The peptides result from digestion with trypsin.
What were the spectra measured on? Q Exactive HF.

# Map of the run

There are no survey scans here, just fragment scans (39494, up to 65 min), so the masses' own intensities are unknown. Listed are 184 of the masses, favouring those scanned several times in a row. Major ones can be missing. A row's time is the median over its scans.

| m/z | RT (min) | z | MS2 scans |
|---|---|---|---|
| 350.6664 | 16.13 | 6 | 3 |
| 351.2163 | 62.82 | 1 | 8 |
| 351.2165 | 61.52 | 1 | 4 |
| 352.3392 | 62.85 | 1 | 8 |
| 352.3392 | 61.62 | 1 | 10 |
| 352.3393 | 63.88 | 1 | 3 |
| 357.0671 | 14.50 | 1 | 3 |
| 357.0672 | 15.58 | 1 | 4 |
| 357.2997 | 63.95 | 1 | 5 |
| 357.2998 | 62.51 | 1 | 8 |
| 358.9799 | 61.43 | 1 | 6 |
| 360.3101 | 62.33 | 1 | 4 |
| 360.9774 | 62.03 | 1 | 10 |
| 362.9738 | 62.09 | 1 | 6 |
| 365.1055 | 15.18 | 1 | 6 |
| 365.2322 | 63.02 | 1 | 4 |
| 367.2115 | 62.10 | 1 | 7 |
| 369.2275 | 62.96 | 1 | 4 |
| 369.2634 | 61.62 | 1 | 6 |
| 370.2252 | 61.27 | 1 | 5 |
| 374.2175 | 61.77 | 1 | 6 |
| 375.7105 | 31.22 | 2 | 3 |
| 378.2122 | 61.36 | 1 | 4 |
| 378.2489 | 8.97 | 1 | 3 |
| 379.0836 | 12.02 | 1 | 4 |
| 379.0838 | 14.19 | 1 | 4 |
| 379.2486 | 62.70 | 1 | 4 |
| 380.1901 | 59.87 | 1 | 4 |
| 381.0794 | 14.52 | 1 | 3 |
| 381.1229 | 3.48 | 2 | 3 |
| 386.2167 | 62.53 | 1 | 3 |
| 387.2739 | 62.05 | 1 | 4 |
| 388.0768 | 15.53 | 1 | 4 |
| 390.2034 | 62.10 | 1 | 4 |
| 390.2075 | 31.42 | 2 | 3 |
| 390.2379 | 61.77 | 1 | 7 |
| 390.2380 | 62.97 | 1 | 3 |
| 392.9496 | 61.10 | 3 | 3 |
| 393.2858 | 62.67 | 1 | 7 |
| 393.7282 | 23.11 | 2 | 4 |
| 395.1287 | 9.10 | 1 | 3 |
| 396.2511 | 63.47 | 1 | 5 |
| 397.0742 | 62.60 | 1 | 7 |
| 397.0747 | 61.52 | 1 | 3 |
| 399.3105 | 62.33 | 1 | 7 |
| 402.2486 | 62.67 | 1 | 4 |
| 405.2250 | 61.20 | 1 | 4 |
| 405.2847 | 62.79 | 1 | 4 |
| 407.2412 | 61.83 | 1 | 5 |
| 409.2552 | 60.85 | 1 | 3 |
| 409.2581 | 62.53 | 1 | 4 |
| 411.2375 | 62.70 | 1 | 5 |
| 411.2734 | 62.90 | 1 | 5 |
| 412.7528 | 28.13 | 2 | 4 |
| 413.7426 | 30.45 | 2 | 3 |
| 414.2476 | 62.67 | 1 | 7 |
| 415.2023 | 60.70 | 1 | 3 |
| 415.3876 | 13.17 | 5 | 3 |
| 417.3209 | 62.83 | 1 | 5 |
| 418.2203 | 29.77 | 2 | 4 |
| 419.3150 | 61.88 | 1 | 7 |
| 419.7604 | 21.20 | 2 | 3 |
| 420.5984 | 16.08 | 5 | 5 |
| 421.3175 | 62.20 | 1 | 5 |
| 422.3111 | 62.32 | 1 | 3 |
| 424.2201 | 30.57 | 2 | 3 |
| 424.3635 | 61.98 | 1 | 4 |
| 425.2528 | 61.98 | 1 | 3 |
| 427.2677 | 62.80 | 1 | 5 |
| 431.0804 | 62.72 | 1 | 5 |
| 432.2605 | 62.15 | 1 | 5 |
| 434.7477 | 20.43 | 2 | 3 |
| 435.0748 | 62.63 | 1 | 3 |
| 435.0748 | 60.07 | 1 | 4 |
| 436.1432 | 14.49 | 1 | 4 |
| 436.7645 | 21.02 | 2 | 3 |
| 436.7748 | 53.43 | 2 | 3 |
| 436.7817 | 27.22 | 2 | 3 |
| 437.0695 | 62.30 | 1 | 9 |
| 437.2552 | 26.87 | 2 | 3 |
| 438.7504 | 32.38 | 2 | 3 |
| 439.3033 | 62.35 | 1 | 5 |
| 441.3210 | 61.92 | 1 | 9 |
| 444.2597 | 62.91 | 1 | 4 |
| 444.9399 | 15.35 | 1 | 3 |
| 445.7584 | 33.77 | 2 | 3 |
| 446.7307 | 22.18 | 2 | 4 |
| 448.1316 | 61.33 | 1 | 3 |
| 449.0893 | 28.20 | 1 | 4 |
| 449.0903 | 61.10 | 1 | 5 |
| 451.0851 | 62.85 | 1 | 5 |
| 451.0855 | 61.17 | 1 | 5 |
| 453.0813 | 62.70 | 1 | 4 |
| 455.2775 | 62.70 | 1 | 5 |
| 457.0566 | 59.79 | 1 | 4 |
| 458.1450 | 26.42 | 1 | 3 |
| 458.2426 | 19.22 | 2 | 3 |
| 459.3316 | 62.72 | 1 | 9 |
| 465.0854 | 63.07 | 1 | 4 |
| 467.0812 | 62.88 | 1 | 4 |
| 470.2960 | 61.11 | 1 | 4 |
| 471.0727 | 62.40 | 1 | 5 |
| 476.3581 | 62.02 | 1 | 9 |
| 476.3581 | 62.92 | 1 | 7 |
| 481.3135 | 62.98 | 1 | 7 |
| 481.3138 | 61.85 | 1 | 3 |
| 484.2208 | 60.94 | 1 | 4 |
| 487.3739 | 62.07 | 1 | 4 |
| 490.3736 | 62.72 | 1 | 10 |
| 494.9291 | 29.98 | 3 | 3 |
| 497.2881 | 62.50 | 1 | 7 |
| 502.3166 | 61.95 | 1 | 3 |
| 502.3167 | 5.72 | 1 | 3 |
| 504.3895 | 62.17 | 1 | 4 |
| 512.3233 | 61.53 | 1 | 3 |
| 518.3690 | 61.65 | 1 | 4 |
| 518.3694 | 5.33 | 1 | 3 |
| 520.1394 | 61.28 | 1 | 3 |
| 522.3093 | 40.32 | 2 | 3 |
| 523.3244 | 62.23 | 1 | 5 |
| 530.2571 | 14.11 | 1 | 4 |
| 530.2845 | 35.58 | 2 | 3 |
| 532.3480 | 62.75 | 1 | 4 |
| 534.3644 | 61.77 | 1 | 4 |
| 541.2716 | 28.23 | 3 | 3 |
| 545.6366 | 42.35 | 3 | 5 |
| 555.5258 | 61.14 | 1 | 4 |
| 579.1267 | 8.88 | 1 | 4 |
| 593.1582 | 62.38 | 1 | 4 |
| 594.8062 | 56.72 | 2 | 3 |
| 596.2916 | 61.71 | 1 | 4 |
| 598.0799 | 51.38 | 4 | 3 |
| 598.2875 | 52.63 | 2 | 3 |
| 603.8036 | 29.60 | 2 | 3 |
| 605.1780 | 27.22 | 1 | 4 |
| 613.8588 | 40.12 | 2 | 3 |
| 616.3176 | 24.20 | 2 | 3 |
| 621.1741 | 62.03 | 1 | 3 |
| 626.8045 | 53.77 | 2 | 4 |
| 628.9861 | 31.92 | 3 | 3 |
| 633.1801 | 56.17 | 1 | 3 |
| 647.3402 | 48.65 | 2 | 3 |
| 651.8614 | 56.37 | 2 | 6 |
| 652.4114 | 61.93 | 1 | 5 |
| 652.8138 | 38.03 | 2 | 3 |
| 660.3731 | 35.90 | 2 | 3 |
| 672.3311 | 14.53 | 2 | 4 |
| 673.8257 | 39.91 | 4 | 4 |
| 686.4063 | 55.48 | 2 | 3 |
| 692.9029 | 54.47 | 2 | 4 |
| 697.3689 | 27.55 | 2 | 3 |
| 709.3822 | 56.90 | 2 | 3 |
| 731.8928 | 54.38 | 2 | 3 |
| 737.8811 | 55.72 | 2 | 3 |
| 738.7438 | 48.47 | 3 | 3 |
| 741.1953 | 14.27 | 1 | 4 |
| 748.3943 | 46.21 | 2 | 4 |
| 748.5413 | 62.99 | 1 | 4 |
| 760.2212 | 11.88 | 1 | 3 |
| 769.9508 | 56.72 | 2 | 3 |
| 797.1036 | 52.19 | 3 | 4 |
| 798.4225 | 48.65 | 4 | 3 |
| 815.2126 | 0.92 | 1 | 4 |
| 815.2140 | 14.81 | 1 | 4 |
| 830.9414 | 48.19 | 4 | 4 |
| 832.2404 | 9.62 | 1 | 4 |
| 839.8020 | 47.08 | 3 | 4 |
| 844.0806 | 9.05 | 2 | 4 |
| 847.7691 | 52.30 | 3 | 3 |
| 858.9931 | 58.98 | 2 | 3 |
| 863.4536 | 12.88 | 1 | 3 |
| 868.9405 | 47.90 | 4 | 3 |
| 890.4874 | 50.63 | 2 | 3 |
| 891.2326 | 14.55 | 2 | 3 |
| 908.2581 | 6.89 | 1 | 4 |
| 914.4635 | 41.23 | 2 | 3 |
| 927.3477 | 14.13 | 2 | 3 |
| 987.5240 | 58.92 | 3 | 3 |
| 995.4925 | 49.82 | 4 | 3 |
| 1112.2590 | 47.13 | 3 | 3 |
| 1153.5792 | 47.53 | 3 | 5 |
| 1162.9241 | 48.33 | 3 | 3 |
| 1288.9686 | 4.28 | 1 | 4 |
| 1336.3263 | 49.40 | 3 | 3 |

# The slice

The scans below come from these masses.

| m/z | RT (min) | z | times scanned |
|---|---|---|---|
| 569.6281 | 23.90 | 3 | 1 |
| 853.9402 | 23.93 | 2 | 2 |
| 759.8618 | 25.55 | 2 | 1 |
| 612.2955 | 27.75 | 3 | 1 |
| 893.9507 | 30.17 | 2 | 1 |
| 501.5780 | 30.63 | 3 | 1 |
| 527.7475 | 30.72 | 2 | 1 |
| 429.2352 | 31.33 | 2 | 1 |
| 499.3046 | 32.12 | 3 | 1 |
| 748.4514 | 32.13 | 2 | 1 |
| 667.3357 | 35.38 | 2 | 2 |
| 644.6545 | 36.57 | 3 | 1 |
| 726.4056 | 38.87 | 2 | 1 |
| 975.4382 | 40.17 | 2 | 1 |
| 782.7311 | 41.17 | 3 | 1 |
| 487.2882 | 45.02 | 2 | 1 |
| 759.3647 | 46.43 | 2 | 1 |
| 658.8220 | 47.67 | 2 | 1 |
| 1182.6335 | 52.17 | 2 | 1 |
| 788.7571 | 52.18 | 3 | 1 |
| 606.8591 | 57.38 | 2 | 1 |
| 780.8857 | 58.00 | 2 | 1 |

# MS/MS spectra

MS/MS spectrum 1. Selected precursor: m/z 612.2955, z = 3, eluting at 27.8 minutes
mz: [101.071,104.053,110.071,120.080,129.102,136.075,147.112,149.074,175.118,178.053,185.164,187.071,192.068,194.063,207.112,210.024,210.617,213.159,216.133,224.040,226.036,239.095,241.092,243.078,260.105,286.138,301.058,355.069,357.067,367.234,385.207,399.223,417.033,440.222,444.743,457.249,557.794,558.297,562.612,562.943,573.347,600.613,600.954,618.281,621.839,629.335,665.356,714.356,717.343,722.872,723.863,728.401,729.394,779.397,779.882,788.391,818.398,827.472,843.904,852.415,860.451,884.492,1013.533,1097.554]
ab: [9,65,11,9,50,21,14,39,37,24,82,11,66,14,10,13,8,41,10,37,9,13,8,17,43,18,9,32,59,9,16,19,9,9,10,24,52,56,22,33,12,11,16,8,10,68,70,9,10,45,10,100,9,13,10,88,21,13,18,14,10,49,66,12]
Ion assignments:
* 101.071 = imm Q
* 104.053 = imm M
* 175.118 = y1
* 243.078 = b2-NH3
* 260.105 = b2
* 444.743 = y7++
* 557.794 = y9++
* 558.297 = y9++ isotope
* 573.347 = y4
* 621.839 = y10++
* 665.356 = y11++
* 714.356 = y12-NH3++
* 722.872 = y12++
* 779.882 = y13-NH3++
* 788.391 = y13++
* 843.904 = y14-NH3++
* 852.415 = y14++
* 1097.554 = y9-NH3
Proposed sequence: MQMDSKPESLDRLER (0.99)

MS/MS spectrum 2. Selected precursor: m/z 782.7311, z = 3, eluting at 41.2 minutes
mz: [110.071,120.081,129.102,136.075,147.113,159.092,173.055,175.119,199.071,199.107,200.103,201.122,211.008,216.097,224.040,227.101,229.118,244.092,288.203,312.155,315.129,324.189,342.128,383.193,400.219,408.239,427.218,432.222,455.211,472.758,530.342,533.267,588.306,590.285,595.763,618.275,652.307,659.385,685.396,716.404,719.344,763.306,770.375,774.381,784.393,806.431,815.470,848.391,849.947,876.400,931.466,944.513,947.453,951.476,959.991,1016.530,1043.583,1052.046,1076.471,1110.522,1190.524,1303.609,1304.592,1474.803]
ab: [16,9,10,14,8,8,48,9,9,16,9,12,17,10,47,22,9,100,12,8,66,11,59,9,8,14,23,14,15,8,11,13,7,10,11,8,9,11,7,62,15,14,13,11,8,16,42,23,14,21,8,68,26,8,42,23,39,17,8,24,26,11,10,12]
Ion assignments:
* 110.071 = imm H
* 120.081 = imm F
* 129.102 = y1-H2O
* 136.075 = imm Y
* 147.113 = y1
* 173.055 = b2
* 200.103 = internal-GAA
* 201.122 = internal-VE-CO
* 216.097 = a3
* 229.118 = internal-VE
* 244.092 = b3
* 315.129 = b4
* 408.239 = y7++
* 432.222 = internal-GFNI
* 472.758 = y8++
* 530.342 = y4
* 595.763 = b12++
* 652.307 = b13++
* 659.385 = y5
* 716.404 = y6
* 806.431 = y14++
* 815.470 = y7
* 849.947 = y15++
* 931.466 = y16++
* 944.513 = y8
* 951.476 = y17-NH3++
* 959.991 = y17++
* 1016.530 = y18++
* 1043.583 = y9
* 1052.046 = y19++
* 1076.471 = b11
* 1190.524 = b12
* 1303.609 = b13
* 1474.803 = y13
Proposed sequence: DGAALGYSHGFNIVEVGEQVRK (0.99)

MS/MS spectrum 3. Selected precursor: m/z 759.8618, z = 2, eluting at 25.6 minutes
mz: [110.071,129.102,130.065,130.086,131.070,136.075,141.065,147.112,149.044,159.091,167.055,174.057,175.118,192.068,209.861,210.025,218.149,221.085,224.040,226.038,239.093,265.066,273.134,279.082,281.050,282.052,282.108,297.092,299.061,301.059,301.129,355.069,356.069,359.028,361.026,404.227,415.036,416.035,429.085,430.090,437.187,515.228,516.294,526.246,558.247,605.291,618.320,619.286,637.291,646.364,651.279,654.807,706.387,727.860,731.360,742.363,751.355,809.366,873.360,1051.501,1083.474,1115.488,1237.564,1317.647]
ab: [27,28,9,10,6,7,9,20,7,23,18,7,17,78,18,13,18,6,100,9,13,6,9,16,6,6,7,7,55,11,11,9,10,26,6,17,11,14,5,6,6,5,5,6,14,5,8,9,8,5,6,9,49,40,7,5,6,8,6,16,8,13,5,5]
Ion assignments:
* 110.071 = imm H
* 129.102 = y1-H2O
* 130.086 = y1-NH3
* 136.075 = imm Y
* 147.112 = y1
* 159.091 = imm W
* 218.149 = y2
* 273.134 = a2
* 301.129 = b2
* 404.227 = y3
* 437.187 = b7++
* 558.247 = b9++
* 646.364 = y5
* 651.279 = b10++
* 727.860 = p-CH4SO++
* 751.355 = p-NH3++
* 809.366 = b7-CH4SO
* 873.360 = b7
* 1115.488 = b9
* 1237.564 = b10-CH4SO
* 1317.647 = y11-CH4SO
Proposed sequence: HYGRPM(ox)DIEWAK (0.90)

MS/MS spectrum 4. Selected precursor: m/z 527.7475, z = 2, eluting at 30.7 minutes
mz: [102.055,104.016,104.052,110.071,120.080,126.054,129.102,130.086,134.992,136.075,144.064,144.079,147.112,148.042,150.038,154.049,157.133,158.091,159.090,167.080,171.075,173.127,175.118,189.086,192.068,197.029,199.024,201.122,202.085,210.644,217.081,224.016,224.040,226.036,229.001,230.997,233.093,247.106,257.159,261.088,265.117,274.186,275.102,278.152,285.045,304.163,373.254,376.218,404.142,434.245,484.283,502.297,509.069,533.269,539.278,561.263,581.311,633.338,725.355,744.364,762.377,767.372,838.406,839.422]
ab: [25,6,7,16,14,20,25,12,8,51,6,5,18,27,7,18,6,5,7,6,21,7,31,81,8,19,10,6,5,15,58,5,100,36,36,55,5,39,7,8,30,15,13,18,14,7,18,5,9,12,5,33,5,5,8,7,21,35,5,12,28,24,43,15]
Ion assignments:
* 102.055 = imm E
* 104.052 = imm M
* 120.080 = imm F
* 129.102 = y1-H2O
* 130.086 = y1-NH3
* 147.112 = y1
* 189.086 = a2
* 217.081 = b2
* 278.152 = y2
* 304.163 = internal-FGV
* 434.245 = y4
* 581.311 = y5
* 767.372 = y7
* 838.406 = y8
Proposed sequence: SEAGEFGVMK (0.95)
Probable co-eluting peptide: EYEMEVVR/2 at m/z 527.75, with y1 175.118, y2 274.186, y3 373.254, y4 502.297, y5 633.338, y6 762.377

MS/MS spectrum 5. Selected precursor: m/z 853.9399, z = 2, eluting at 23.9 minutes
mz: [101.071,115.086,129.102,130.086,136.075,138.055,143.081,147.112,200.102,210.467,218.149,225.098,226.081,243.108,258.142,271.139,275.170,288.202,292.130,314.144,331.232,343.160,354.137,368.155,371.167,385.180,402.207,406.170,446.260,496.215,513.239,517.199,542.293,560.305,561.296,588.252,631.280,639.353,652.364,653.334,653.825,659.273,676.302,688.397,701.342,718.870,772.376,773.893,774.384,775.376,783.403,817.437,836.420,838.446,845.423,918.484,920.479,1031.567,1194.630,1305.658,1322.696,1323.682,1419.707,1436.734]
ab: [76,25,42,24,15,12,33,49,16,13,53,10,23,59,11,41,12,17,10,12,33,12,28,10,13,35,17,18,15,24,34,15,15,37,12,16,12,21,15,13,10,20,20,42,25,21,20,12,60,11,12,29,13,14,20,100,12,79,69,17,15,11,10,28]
Ion assignments:
* 101.071 = imm Q
* 115.086 = a2
* 129.102 = y1-H2O
* 130.086 = y1-NH3
* 136.075 = imm Y
* 143.081 = b2
* 147.112 = y1
* 200.102 = internal-AQ
* 218.149 = y2
* 243.108 = internal-QN
* 258.142 = internal-EK
* 271.139 = b3
* 292.130 = internal-QY
* 314.144 = internal-AQN
* 331.232 = y3
* 343.160 = internal-NDL
* 368.155 = b4-NH3
* 371.167 = internal-QNQ
* 385.180 = b4
* 406.170 = internal-NQY
* 446.260 = y4
* 496.215 = b5-NH3
* 513.239 = b5
* 542.293 = y5-H2O
* 560.305 = y5
* 653.334 = y11-NH3++
* 659.273 = b6-NH3
* 676.302 = b6
* 688.397 = y6
* 718.870 = y12++
* 773.893 = y13-H2O++
* 774.384 = y13-NH3++
* 817.437 = y7
* 845.423 = p-NH3++
* 918.484 = y8
* 1031.567 = y9
* 1194.630 = y10
* 1305.658 = y11-NH3
* 1322.696 = y11
* 1419.707 = y12-NH3
* 1436.734 = y12
Proposed sequence: AAQNQYITEKNDLAK (0.99)

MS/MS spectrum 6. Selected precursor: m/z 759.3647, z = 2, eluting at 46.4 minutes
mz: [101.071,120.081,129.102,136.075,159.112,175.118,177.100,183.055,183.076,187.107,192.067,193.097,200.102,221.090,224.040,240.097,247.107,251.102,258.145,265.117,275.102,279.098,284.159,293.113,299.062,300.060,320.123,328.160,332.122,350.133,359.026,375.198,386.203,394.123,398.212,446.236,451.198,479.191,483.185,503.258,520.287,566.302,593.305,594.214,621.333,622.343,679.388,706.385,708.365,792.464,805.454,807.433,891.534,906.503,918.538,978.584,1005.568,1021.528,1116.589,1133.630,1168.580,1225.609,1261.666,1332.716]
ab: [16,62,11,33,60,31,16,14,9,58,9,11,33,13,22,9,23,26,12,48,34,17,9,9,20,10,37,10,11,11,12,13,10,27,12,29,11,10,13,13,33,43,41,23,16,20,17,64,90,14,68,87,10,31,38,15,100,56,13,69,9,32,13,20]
Ion assignments:
* 120.081 = imm F
* 136.075 = imm Y
* 175.118 = y1
* 265.117 = a2
* 275.102 = b2-H2O
* 293.113 = b2
* 320.123 = internal-GFD
* 332.122 = b3-H2O
* 350.133 = b3
* 479.191 = b4-H2O
* 483.185 = internal-YGFD
* 503.258 = y4-NH3
* 520.287 = y4
* 594.214 = b5-H2O
* 621.333 = y5
* 708.365 = y6
* 807.433 = y7
* 906.503 = y8
* 1021.528 = y9
* 1225.609 = y11
Proposed sequence: EYGFDVVSTPTFR (0.99)
Probable co-eluting peptide: DYDFSVLLPAHNK/2 at m/z 759.88, with b2 279.098, b3 394.123, y3 398.212, y5 566.302, y6 679.388, y8 891.534

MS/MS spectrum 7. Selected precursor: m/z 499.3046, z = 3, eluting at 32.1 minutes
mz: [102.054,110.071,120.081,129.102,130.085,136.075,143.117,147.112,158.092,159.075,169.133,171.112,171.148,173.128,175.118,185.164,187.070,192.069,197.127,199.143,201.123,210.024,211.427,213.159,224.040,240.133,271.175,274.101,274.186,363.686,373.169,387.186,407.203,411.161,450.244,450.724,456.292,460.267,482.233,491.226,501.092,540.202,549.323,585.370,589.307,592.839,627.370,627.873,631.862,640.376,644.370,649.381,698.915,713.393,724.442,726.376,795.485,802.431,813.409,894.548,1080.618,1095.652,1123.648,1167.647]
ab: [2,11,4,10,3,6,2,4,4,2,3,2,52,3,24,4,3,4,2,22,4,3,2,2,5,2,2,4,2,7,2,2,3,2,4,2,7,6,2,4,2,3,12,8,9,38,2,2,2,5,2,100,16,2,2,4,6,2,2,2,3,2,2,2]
Ion assignments:
* 102.054 = imm E
* 143.117 = internal-VA-CO
* 158.092 = y1-NH3
* 159.075 = internal-GE-CO
* 169.133 = internal-PV-CO
* 171.112 = internal-VA
* 171.148 = a2
* 173.128 = internal-LS-CO
* 175.118 = y1
* 185.164 = internal-VL-CO
* 187.070 = internal-GE
* 197.127 = internal-PV
* 199.143 = b2
* 201.123 = internal-LS
* 213.159 = internal-VL
* 271.175 = y2-NH3
* 274.101 = internal-SGE
* 373.169 = internal-SGEV
* 387.186 = internal-LSGE
* 456.292 = y8++
* 549.323 = y10++
* 585.370 = y5
* 592.839 = y11++
* 640.376 = y12-H2O++
* 649.381 = y12++
* 698.915 = y13++
* 724.442 = y6-NH3
* 795.485 = y7-NH3
* 894.548 = y8-NH3
* 1080.618 = y10-NH3
* 1167.647 = y11-NH3
Proposed sequence: VVLSGEVARPVTLR (0.99)

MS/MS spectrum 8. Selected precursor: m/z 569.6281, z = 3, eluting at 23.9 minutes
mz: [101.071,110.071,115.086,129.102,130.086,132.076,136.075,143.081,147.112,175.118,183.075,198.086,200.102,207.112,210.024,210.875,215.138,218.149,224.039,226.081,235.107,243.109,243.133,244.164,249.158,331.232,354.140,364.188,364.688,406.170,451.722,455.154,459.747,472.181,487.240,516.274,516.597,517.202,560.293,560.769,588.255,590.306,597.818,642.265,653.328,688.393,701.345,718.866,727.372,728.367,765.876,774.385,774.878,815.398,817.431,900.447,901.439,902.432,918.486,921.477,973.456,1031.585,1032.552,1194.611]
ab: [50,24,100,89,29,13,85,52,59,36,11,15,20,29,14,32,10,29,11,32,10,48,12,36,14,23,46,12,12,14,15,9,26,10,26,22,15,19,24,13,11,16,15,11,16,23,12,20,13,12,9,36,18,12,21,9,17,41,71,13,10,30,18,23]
Same neutral mass as scan 5, in a different charge state and at about the same time. The peaks in common include that scan's b2, y1, y2, y3, y6, y7, y8 and y12++.
Ion assignments:
* 101.071 = imm Q
* 115.086 = a2
* 129.102 = y1-H2O
* 130.086 = y1-NH3
* 136.075 = imm Y
* 143.081 = b2
* 147.112 = y1
* 218.149 = y2
* 331.232 = y3
* 406.170 = internal-NQY
* 459.747 = y8++
* 597.818 = y10++
* 653.328 = y11-NH3++
* 688.393 = y6
* 718.866 = y12++
* 774.385 = y13-NH3++
* 817.431 = y7
* 918.486 = y8
Proposed sequence: AAQNQYITEKNDLAK (0.99)

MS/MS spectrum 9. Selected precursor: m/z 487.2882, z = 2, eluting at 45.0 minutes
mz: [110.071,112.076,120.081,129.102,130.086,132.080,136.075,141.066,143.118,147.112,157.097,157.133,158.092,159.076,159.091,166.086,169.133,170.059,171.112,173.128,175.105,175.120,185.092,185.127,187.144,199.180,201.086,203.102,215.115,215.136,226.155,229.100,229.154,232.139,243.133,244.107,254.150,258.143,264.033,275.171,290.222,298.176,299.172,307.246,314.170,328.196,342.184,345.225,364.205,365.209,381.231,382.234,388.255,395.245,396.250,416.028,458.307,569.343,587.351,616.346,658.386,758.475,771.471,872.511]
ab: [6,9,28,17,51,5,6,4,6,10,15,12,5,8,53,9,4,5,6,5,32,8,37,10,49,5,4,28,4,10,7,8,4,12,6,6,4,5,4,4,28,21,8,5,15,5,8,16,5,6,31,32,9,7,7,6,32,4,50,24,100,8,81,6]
Ion assignments:
* 143.118 = internal-IG-CO
* 157.133 = internal-LA-CO
* 158.092 = y1-NH3
* 171.112 = internal-IG
* 175.105 = a2
* 175.120 = y1
* 185.092 = b2-H2O
* 185.127 = internal-LA
* 201.086 = internal-AE
* 203.102 = b2
* 215.115 = y2-NH3
* 232.139 = y2
* 243.133 = internal-EL
* 298.176 = b3-H2O
* 314.170 = internal-LAE
* 328.196 = y3-NH3
* 345.225 = y3
* 458.307 = y4
* 569.343 = y5-H2O
* 587.351 = y5
* 658.386 = y6
* 771.471 = y7
* 872.511 = y8
Proposed sequence: TTLAELIGR (0.65) or TTLAEIIGR (0.35)
The I/L forms fit the peaks equally well.

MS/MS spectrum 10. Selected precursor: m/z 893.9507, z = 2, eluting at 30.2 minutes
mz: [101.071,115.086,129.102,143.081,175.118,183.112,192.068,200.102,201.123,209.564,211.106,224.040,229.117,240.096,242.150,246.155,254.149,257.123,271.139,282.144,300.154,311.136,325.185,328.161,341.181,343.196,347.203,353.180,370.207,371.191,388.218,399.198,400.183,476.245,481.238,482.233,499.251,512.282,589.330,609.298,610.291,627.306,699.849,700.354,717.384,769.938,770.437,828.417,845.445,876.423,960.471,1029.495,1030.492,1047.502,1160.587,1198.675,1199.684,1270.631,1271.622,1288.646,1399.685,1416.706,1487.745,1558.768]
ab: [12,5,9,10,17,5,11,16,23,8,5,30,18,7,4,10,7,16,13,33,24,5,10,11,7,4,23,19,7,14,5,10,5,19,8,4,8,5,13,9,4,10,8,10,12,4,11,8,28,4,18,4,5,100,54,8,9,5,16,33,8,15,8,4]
Ion assignments:
* 101.071 = imm Q
* 115.086 = internal-AA-CO
* 143.081 = internal-AA
* 175.118 = y1
* 200.102 = internal-AQ
* 201.123 = a2
* 211.106 = b2-H2O
* 229.117 = b2
* 242.150 = internal-QI
* 246.155 = y2
* 257.123 = internal-QQ
* 271.139 = internal-AAQ
* 282.144 = b3-H2O
* 300.154 = b3
* 328.161 = internal-AQQ
* 343.196 = a4
* 347.203 = y3
* 353.180 = b4-H2O
* 370.207 = internal-QQI
* 371.191 = b4
* 399.198 = internal-AAQQ
* 476.245 = y4
* 481.238 = b5-H2O
* 499.251 = b5
* 589.330 = y5
* 609.298 = b6-H2O
* 627.306 = b6
* 699.849 = y12-H2O++
* 700.354 = y6-NH3
* 717.384 = y6
* 828.417 = y7-NH3
* 845.445 = y7
* 960.471 = y8
* 1029.495 = y9-H2O
* 1047.502 = y9
* 1160.587 = y10
* 1270.631 = y11-H2O
* 1271.622 = y11-NH3
* 1288.646 = y11
* 1399.685 = y12-NH3
* 1416.706 = y12
* 1487.745 = y13
* 1558.768 = y14
Proposed sequence: EVAAQQISDQQLETAR (0.99)

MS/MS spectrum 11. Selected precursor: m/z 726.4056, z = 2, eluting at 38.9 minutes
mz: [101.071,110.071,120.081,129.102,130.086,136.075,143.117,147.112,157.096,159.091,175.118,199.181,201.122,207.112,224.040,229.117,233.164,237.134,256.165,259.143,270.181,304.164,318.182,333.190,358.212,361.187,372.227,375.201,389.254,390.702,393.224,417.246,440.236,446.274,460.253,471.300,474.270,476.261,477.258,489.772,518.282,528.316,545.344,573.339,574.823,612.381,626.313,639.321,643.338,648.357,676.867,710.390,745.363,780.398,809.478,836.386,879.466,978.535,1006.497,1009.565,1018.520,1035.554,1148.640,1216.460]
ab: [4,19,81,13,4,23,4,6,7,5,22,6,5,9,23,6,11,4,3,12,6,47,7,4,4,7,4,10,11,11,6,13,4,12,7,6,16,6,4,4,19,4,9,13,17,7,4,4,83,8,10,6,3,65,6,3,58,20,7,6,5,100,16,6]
Ion assignments:
* 110.071 = imm H
* 120.081 = imm F
* 129.102 = a2
* 157.096 = b2
* 175.118 = y1
* 237.134 = internal-VH
* 256.165 = internal-GVV
* 270.181 = internal-IGV
* 304.164 = b3
* 318.182 = internal-GFI
* 375.201 = internal-GFIG
* 389.254 = a4
* 390.702 = y6++
* 393.224 = internal-GVVH
* 417.246 = b4
* 440.236 = y7++
* 446.274 = a5
* 474.270 = b5
* 489.772 = y8++
* 518.282 = b10++
* 545.344 = a6
* 573.339 = b6
* 574.823 = b11++
* 626.313 = y5-NH3
* 643.338 = y5
* 648.357 = y11++
* 676.867 = y12++
* 780.398 = y6
* 879.466 = y7
* 978.535 = y8
* 1018.520 = y9-NH3
* 1035.554 = b10
* 1148.640 = b11
Proposed sequence: VGFIGVVHPELER (0.99)

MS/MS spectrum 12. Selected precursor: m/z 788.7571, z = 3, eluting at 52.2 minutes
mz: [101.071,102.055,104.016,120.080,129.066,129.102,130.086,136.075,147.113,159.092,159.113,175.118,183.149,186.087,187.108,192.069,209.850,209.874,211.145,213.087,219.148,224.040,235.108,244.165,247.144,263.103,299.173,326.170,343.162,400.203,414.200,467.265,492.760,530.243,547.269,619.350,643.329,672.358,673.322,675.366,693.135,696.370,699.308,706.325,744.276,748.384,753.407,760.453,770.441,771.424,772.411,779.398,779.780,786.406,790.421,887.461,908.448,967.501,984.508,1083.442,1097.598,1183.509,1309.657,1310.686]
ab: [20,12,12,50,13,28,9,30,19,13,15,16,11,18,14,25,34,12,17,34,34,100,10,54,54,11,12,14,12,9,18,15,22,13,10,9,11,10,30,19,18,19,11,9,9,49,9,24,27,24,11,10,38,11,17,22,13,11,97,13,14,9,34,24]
Ion assignments:
* 101.071 = imm Q
* 102.055 = imm E
* 120.080 = imm F
* 175.118 = y1
* 219.148 = a2
* 247.144 = b2
* 326.170 = internal-PDL
* 492.760 = y9++
* 673.322 = y6
* 786.406 = y7
* 887.461 = y8
* 967.501 = y9-NH3
* 984.508 = y9
* 1097.598 = y10
* 1309.657 = y12
Proposed sequence: VFLPLAGQTQPDLPTLTENGPR (0.90)

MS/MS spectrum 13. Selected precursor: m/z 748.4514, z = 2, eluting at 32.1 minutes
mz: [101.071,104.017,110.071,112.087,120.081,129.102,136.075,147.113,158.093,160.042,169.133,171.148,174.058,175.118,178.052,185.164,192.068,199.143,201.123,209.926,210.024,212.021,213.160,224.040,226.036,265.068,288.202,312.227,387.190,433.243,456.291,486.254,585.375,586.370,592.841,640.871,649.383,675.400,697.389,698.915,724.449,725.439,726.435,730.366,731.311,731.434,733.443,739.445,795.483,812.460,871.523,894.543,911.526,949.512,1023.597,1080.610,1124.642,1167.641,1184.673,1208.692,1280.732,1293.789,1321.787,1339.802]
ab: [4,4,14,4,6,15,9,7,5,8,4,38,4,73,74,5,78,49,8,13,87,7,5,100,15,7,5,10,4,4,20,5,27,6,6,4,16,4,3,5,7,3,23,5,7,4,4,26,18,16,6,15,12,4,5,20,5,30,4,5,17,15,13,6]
The same neutral mass as scan 7, at another charge and at about the same time. Recurring here: scan 7's b2, y1, y5, y11++, y12++ and y13++.
Ion assignments:
* 112.087 = imm R-NH3
* 158.093 = y1-NH3
* 171.148 = a2
* 175.118 = y1
* 185.164 = internal-VL-CO
* 199.143 = b2
* 201.123 = internal-LS
* 213.160 = internal-VL
* 288.202 = y2
* 312.227 = b3
* 585.375 = y5
* 592.841 = y11++
* 640.871 = y12-NH3++
* 649.383 = y12++
* 698.915 = y13++
* 724.449 = y6-NH3
* 739.445 = p-H2O++
* 795.483 = y7-NH3
* 894.543 = y8-NH3
* 911.526 = b9
* 1023.597 = y9-NH3
* 1080.610 = y10-NH3
* 1167.641 = y11-NH3
* 1184.673 = y11
* 1208.692 = b12
* 1280.732 = y12-NH3
* 1293.789 = a13
* 1321.787 = b13
Proposed sequence: VVLSGEVARPVTLR (0.99)

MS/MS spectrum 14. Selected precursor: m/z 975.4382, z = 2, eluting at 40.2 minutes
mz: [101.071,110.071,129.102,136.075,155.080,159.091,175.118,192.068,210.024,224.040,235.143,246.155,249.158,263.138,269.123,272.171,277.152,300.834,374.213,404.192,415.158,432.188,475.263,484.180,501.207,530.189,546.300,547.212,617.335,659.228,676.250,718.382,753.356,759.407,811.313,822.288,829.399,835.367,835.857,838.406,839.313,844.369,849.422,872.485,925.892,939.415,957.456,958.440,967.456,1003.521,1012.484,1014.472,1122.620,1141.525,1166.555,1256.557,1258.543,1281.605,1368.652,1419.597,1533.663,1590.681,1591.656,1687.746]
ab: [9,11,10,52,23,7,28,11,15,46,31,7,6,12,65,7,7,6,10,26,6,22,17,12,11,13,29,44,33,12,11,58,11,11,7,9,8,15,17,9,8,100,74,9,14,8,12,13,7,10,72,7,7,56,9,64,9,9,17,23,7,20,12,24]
Ion assignments:
* 101.071 = imm Q
* 136.075 = imm Y
* 155.080 = internal-PG
* 175.118 = y1
* 235.143 = a2
* 246.155 = y2
* 263.138 = b2
* 269.123 = internal-PGN
* 374.213 = y3
* 432.188 = internal-YPGN
* 475.263 = y4
* 546.300 = y5
* 547.212 = internal-PGNYD
* 617.335 = y6
* 718.382 = y7
* 835.367 = y15-H2O++
* 835.857 = y15-NH3++
* 844.369 = y15++
* 849.422 = y8
* 925.892 = y16++
* 1012.484 = y9
* 1141.525 = y10
* 1256.557 = y11
* 1533.663 = y13
* 1590.681 = y14
* 1687.746 = y15
Proposed sequence: VYPGNYDEYMTAATQAR (0.99)

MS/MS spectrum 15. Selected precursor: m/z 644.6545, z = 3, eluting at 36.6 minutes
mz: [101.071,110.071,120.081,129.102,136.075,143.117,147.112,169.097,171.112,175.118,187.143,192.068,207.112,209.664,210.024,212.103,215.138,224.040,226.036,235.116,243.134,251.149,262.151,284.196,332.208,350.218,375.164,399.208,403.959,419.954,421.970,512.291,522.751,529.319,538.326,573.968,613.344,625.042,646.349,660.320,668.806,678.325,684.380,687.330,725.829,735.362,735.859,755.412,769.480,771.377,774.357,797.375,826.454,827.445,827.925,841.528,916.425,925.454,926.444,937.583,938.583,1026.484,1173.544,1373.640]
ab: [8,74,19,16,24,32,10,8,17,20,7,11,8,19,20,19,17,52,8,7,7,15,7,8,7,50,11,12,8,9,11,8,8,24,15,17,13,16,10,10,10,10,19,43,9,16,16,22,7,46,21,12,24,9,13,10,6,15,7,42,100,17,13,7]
Ion assignments:
* 110.071 = imm H
* 120.081 = imm F
* 136.075 = imm Y
* 143.117 = a2
* 171.112 = b2
* 175.118 = y1
* 262.151 = y2
* 284.196 = b3
* 375.164 = internal-PNY
* 399.208 = y3
* 660.320 = y5
* 668.806 = y11++
* 725.829 = y12++
* 774.357 = y13++
* 797.375 = y6
* 1026.484 = y9
* 1173.544 = y10
Proposed sequence: GILTPNYFTGAHNFHSR (0.99)

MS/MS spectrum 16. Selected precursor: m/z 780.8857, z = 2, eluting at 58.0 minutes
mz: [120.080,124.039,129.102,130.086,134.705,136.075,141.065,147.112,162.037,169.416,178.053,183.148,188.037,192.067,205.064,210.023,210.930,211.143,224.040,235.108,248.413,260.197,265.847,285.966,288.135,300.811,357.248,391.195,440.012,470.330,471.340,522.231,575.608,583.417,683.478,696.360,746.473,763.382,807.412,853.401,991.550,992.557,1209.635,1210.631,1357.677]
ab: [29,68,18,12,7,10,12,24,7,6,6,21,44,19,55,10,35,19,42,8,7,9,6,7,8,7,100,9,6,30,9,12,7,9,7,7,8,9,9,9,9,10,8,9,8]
Ion assignments:
* 120.080 = imm F
* 129.102 = y1-H2O
* 130.086 = y1-NH3
* 136.075 = imm Y
* 141.065 = b2-CH4SO
* 147.112 = y1
* 205.064 = b2
* 260.197 = y2
* 288.135 = b3-CH4SO
* 357.248 = y3
* 391.195 = internal-NYL
* 470.330 = y4
* 583.417 = y5
* 746.473 = y6
* 991.550 = y8
* 992.557 = y8 isotope
* 1209.635 = y10
* 1210.631 = y10 isotope
Proposed sequence: GM(ox)FSMMNYLLPLK (0.99)

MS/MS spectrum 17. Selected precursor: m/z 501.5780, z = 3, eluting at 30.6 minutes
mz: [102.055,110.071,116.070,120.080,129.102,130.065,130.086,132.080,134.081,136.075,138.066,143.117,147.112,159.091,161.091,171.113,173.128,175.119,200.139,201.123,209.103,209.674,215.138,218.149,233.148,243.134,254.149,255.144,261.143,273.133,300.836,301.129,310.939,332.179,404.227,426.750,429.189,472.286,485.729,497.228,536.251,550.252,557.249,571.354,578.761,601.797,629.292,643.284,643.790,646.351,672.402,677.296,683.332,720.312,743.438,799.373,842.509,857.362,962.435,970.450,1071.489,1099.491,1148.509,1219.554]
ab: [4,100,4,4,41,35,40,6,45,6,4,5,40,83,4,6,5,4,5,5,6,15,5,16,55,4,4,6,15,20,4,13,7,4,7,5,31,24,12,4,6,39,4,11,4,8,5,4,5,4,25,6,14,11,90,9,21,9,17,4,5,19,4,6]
Relative to scan 3, this peptide measures about 16.00 Da lighter. Shared peaks include that scan's b2, y1, y2, y3 and y5. Shifted by that mass, divided by the ion's charge: that scan's b7 to 857.362, b7++ to 429.189, b9 to 1099.491, b9++ to 550.252, b10++ to 643.284.
Ion assignments:
* 102.055 = imm E
* 110.071 = imm H
* 129.102 = y1-H2O
* 130.086 = y1-NH3
* 136.075 = imm Y
* 147.112 = y1
* 159.091 = imm W
* 200.139 = y2-H2O
* 201.123 = y2-NH3
* 215.138 = internal-IE-CO
* 218.149 = y2
* 243.134 = internal-IE
* 273.133 = a2
* 301.129 = b2
* 404.227 = y3
* 429.189 = b7++
* 485.729 = b8++
* 497.228 = b4-NH3
* 550.252 = b9++
* 601.797 = y10++
* 643.284 = b10++
* 643.790 = b10++ isotope
* 646.351 = y5
* 683.332 = y11++
* 857.362 = b7
* 970.450 = b8
* 1099.491 = b9
Proposed sequence: HYGRPMDIEWAK (0.99)

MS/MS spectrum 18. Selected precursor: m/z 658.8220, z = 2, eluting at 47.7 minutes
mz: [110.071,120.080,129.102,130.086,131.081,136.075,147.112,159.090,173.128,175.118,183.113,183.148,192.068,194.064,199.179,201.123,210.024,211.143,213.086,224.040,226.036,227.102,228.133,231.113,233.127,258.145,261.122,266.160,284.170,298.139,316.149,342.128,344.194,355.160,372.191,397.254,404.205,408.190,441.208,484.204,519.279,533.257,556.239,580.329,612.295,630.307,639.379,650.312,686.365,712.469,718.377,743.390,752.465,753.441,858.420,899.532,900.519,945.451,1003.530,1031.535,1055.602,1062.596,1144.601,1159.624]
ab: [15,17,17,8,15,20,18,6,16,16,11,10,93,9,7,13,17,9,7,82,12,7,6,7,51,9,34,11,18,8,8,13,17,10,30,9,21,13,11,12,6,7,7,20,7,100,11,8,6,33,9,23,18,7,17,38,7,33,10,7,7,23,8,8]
Ion assignments:
* 120.080 = imm F
* 129.102 = y1-H2O
* 130.086 = y1-NH3
* 147.112 = y1
* 231.113 = a2
* 258.145 = y2-H2O
* 298.139 = internal-ISD-H2O
* 316.149 = internal-ISD
* 344.194 = a3
* 355.160 = b3-NH3
* 372.191 = b3
* 441.208 = b4-H2O
* 484.204 = internal-PEGAE
* 533.257 = y5
* 556.239 = b5-H2O
* 612.295 = y6-H2O
* 630.307 = y6
* 650.312 = p-NH3++
* 743.390 = y7
* 858.420 = y8
* 945.451 = y9
Proposed sequence: (pyro)-QFISDLPEGAEK (0.99)

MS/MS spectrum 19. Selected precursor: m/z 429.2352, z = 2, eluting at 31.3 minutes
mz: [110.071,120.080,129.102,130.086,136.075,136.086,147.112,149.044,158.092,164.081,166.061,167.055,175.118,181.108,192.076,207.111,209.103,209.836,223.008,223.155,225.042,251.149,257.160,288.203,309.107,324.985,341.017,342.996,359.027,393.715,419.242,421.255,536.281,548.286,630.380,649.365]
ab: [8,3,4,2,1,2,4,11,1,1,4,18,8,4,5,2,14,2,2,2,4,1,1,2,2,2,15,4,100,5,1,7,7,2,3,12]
Ion assignments:
* 110.071 = imm H
* 120.080 = imm F
* 158.092 = y1-NH3
* 175.118 = y1
* 181.108 = a2
* 209.103 = b2
* 257.160 = y2-NH3
* 393.715 = y6++
* 421.255 = y3
* 536.281 = y4
* 649.365 = y5
Proposed sequence: AHIDFVR (0.99)

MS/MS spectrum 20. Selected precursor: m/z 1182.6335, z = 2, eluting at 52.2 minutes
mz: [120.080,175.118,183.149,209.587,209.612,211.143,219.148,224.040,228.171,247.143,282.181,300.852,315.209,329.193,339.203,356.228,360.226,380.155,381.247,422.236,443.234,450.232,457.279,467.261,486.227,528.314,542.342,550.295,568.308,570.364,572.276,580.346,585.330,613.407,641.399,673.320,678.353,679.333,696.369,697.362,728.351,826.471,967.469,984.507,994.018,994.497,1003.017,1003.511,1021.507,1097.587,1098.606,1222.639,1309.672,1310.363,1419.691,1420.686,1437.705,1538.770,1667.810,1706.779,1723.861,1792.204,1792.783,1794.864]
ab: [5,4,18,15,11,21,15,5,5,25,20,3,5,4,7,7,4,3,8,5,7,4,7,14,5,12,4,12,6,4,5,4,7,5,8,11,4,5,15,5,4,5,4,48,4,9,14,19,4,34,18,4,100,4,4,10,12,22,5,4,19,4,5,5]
Same neutral mass as scan 12, in a different charge state and at about the same time. Recurring here: that scan's b2, y1, y6, y9, y10 and y12.
Ion assignments:
* 120.080 = imm F
* 175.118 = y1
* 183.149 = internal-LP-CO
* 211.143 = internal-LP
* 219.148 = a2
* 247.143 = b2
* 282.181 = internal-PLA
* 329.193 = y3
* 339.203 = internal-PLAG
* 360.226 = b3
* 443.234 = y4
* 457.279 = b4
* 467.261 = internal-PLAGQ
* 568.308 = internal-PLAGQT
* 570.364 = b5
* 572.276 = y5
* 613.407 = a6
* 641.399 = b6
* 673.320 = y6
* 826.471 = b8
* 967.469 = y9-NH3
* 984.507 = y9
* 994.018 = y19-H2O++
* 994.497 = y19-NH3++
* 1003.017 = y19++
* 1003.511 = y19++ isotope
* 1097.587 = y10
* 1309.672 = y12
* 1420.686 = y13-NH3
* 1538.770 = y14
* 1723.861 = y16
Proposed sequence: VFLPLAGQTQPDLPTLTENGPR (0.99)

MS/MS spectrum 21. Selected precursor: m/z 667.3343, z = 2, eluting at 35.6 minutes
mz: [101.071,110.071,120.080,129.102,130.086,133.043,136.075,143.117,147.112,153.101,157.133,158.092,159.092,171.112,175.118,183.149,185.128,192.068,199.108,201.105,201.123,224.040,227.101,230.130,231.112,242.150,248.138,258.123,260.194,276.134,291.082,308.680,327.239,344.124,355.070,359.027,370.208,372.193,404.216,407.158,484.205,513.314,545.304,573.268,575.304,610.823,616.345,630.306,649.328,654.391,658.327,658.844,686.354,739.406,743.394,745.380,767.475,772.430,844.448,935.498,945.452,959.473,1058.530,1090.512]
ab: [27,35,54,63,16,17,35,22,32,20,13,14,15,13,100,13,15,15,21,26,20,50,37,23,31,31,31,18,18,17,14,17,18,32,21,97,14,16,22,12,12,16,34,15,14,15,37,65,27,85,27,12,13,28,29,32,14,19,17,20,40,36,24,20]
Compared with scan 18, this peptide measures about 17.02 Da heavier. The peaks in common include that scan's y1, y6, y7 and y9.
Ion assignments:
* 101.071 = a1
* 120.080 = imm F
* 129.102 = y1-H2O
* 130.086 = y1-NH3
* 147.112 = y1
* 248.138 = a2
* 258.123 = b2-H2O
* 276.134 = b2
* 372.193 = y7++
* 404.216 = y4
* 484.205 = internal-PEGAE
* 573.268 = b5-H2O
* 630.306 = y6
* 658.327 = p-H2O++
* 686.354 = b6-H2O
* 743.394 = y7
* 945.452 = y9
* 1058.530 = b10
Proposed sequence: QFISDLPEGAEK (0.99)

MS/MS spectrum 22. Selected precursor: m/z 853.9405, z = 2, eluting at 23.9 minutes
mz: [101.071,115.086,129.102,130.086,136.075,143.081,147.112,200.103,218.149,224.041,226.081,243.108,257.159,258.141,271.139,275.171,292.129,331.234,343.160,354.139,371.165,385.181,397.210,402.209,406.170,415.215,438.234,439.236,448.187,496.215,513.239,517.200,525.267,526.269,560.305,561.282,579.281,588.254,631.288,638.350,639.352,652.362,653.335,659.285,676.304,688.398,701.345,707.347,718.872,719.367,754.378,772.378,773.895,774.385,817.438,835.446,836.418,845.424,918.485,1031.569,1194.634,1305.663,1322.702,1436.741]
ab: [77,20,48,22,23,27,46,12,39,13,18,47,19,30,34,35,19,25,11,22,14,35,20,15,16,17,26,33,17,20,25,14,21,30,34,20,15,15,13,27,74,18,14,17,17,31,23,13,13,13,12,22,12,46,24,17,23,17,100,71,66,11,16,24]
Same precursor as scan 5 and at about the same time. The peaks in common include that scan's y6, y7, y8, y9, y10, y11, y12 and y12++.
Ion assignments:
* 101.071 = imm Q
* 115.086 = a2
* 129.102 = y1-H2O
* 130.086 = y1-NH3
* 136.075 = imm Y
* 143.081 = b2
* 147.112 = y1
* 200.103 = internal-AQ
* 218.149 = y2
* 243.108 = internal-QN
* 271.139 = b3
* 292.129 = internal-QY
* 331.234 = y3
* 343.160 = internal-NDL
* 371.165 = internal-QNQ
* 385.181 = b4
* 406.170 = internal-NQY
* 496.215 = b5-NH3
* 513.239 = b5
* 560.305 = y5
* 653.335 = y11-NH3++
* 676.304 = b6
* 688.398 = y6
* 718.872 = y12++
* 773.895 = y13-H2O++
* 774.385 = y13-NH3++
* 817.438 = y7
* 845.424 = p-NH3++
* 918.485 = y8
* 1031.569 = y9
* 1194.634 = y10
* 1305.663 = y11-NH3
* 1322.702 = y11
* 1436.741 = y12
Proposed sequence: AAQNQYITEKNDLAK (0.99)

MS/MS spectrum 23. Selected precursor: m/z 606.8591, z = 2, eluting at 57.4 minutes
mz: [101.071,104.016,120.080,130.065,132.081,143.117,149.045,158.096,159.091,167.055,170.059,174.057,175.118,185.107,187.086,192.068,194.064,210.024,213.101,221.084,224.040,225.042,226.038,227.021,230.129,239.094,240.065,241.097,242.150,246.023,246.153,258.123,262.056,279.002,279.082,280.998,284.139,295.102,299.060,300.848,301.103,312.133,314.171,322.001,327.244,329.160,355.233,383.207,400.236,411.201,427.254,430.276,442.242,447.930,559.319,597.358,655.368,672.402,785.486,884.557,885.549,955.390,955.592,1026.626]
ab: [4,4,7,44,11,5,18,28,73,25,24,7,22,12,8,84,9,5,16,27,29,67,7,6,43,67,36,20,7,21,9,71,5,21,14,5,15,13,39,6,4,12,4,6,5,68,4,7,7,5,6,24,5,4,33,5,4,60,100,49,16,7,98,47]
Ion assignments:
* 159.091 = imm W
* 175.118 = y1
* 230.129 = a2
* 242.150 = internal-AAV
* 246.153 = y2
* 258.123 = b2
* 314.171 = internal-LEA
* 329.160 = b3
* 355.233 = internal-AAVL
* 427.254 = internal-LLEA
* 430.276 = y4
* 559.319 = y5
* 672.402 = y6
* 785.486 = y7
* 884.557 = y8
* 955.592 = y9
* 1026.626 = y10
Proposed sequence: WAAVLLEALAR (0.99)

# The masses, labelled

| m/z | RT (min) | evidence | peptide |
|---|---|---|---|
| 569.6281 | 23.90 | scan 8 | AAQNQYITEKNDLAK |
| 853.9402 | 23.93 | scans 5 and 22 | AAQNQYITEKNDLAK |
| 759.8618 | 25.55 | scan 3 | HYGRPM(ox)DIEWAK |
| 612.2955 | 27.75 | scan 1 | MQMDSKPESLDRLER |
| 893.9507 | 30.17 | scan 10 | EVAAQQISDQQLETAR |
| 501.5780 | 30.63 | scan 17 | HYGRPMDIEWAK |
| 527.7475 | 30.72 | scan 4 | SEAGEFGVMK |
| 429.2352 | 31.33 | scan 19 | AHIDFVR |
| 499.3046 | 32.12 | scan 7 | VVLSGEVARPVTLR |
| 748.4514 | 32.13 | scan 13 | VVLSGEVARPVTLR |
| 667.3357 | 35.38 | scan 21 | QFISDLPEGAEK |
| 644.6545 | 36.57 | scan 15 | GILTPNYFTGAHNFHSR |
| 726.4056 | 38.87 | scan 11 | VGFIGVVHPELER |
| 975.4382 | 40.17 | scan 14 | VYPGNYDEYMTAATQAR |
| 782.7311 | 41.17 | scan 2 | DGAALGYSHGFNIVEVGEQVRK |
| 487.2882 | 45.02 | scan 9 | TTLAELIGR (I or L uncertain) |
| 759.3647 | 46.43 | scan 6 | EYGFDVVSTPTFR |
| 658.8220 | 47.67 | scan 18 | (pyro)-QFISDLPEGAEK |
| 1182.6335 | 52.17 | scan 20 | VFLPLAGQTQPDLPTLTENGPR |
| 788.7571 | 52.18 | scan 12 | VFLPLAGQTQPDLPTLTENGPR |
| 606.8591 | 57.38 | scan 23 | WAAVLLEALAR |
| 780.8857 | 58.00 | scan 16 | GM(ox)FSMMNYLLPLK |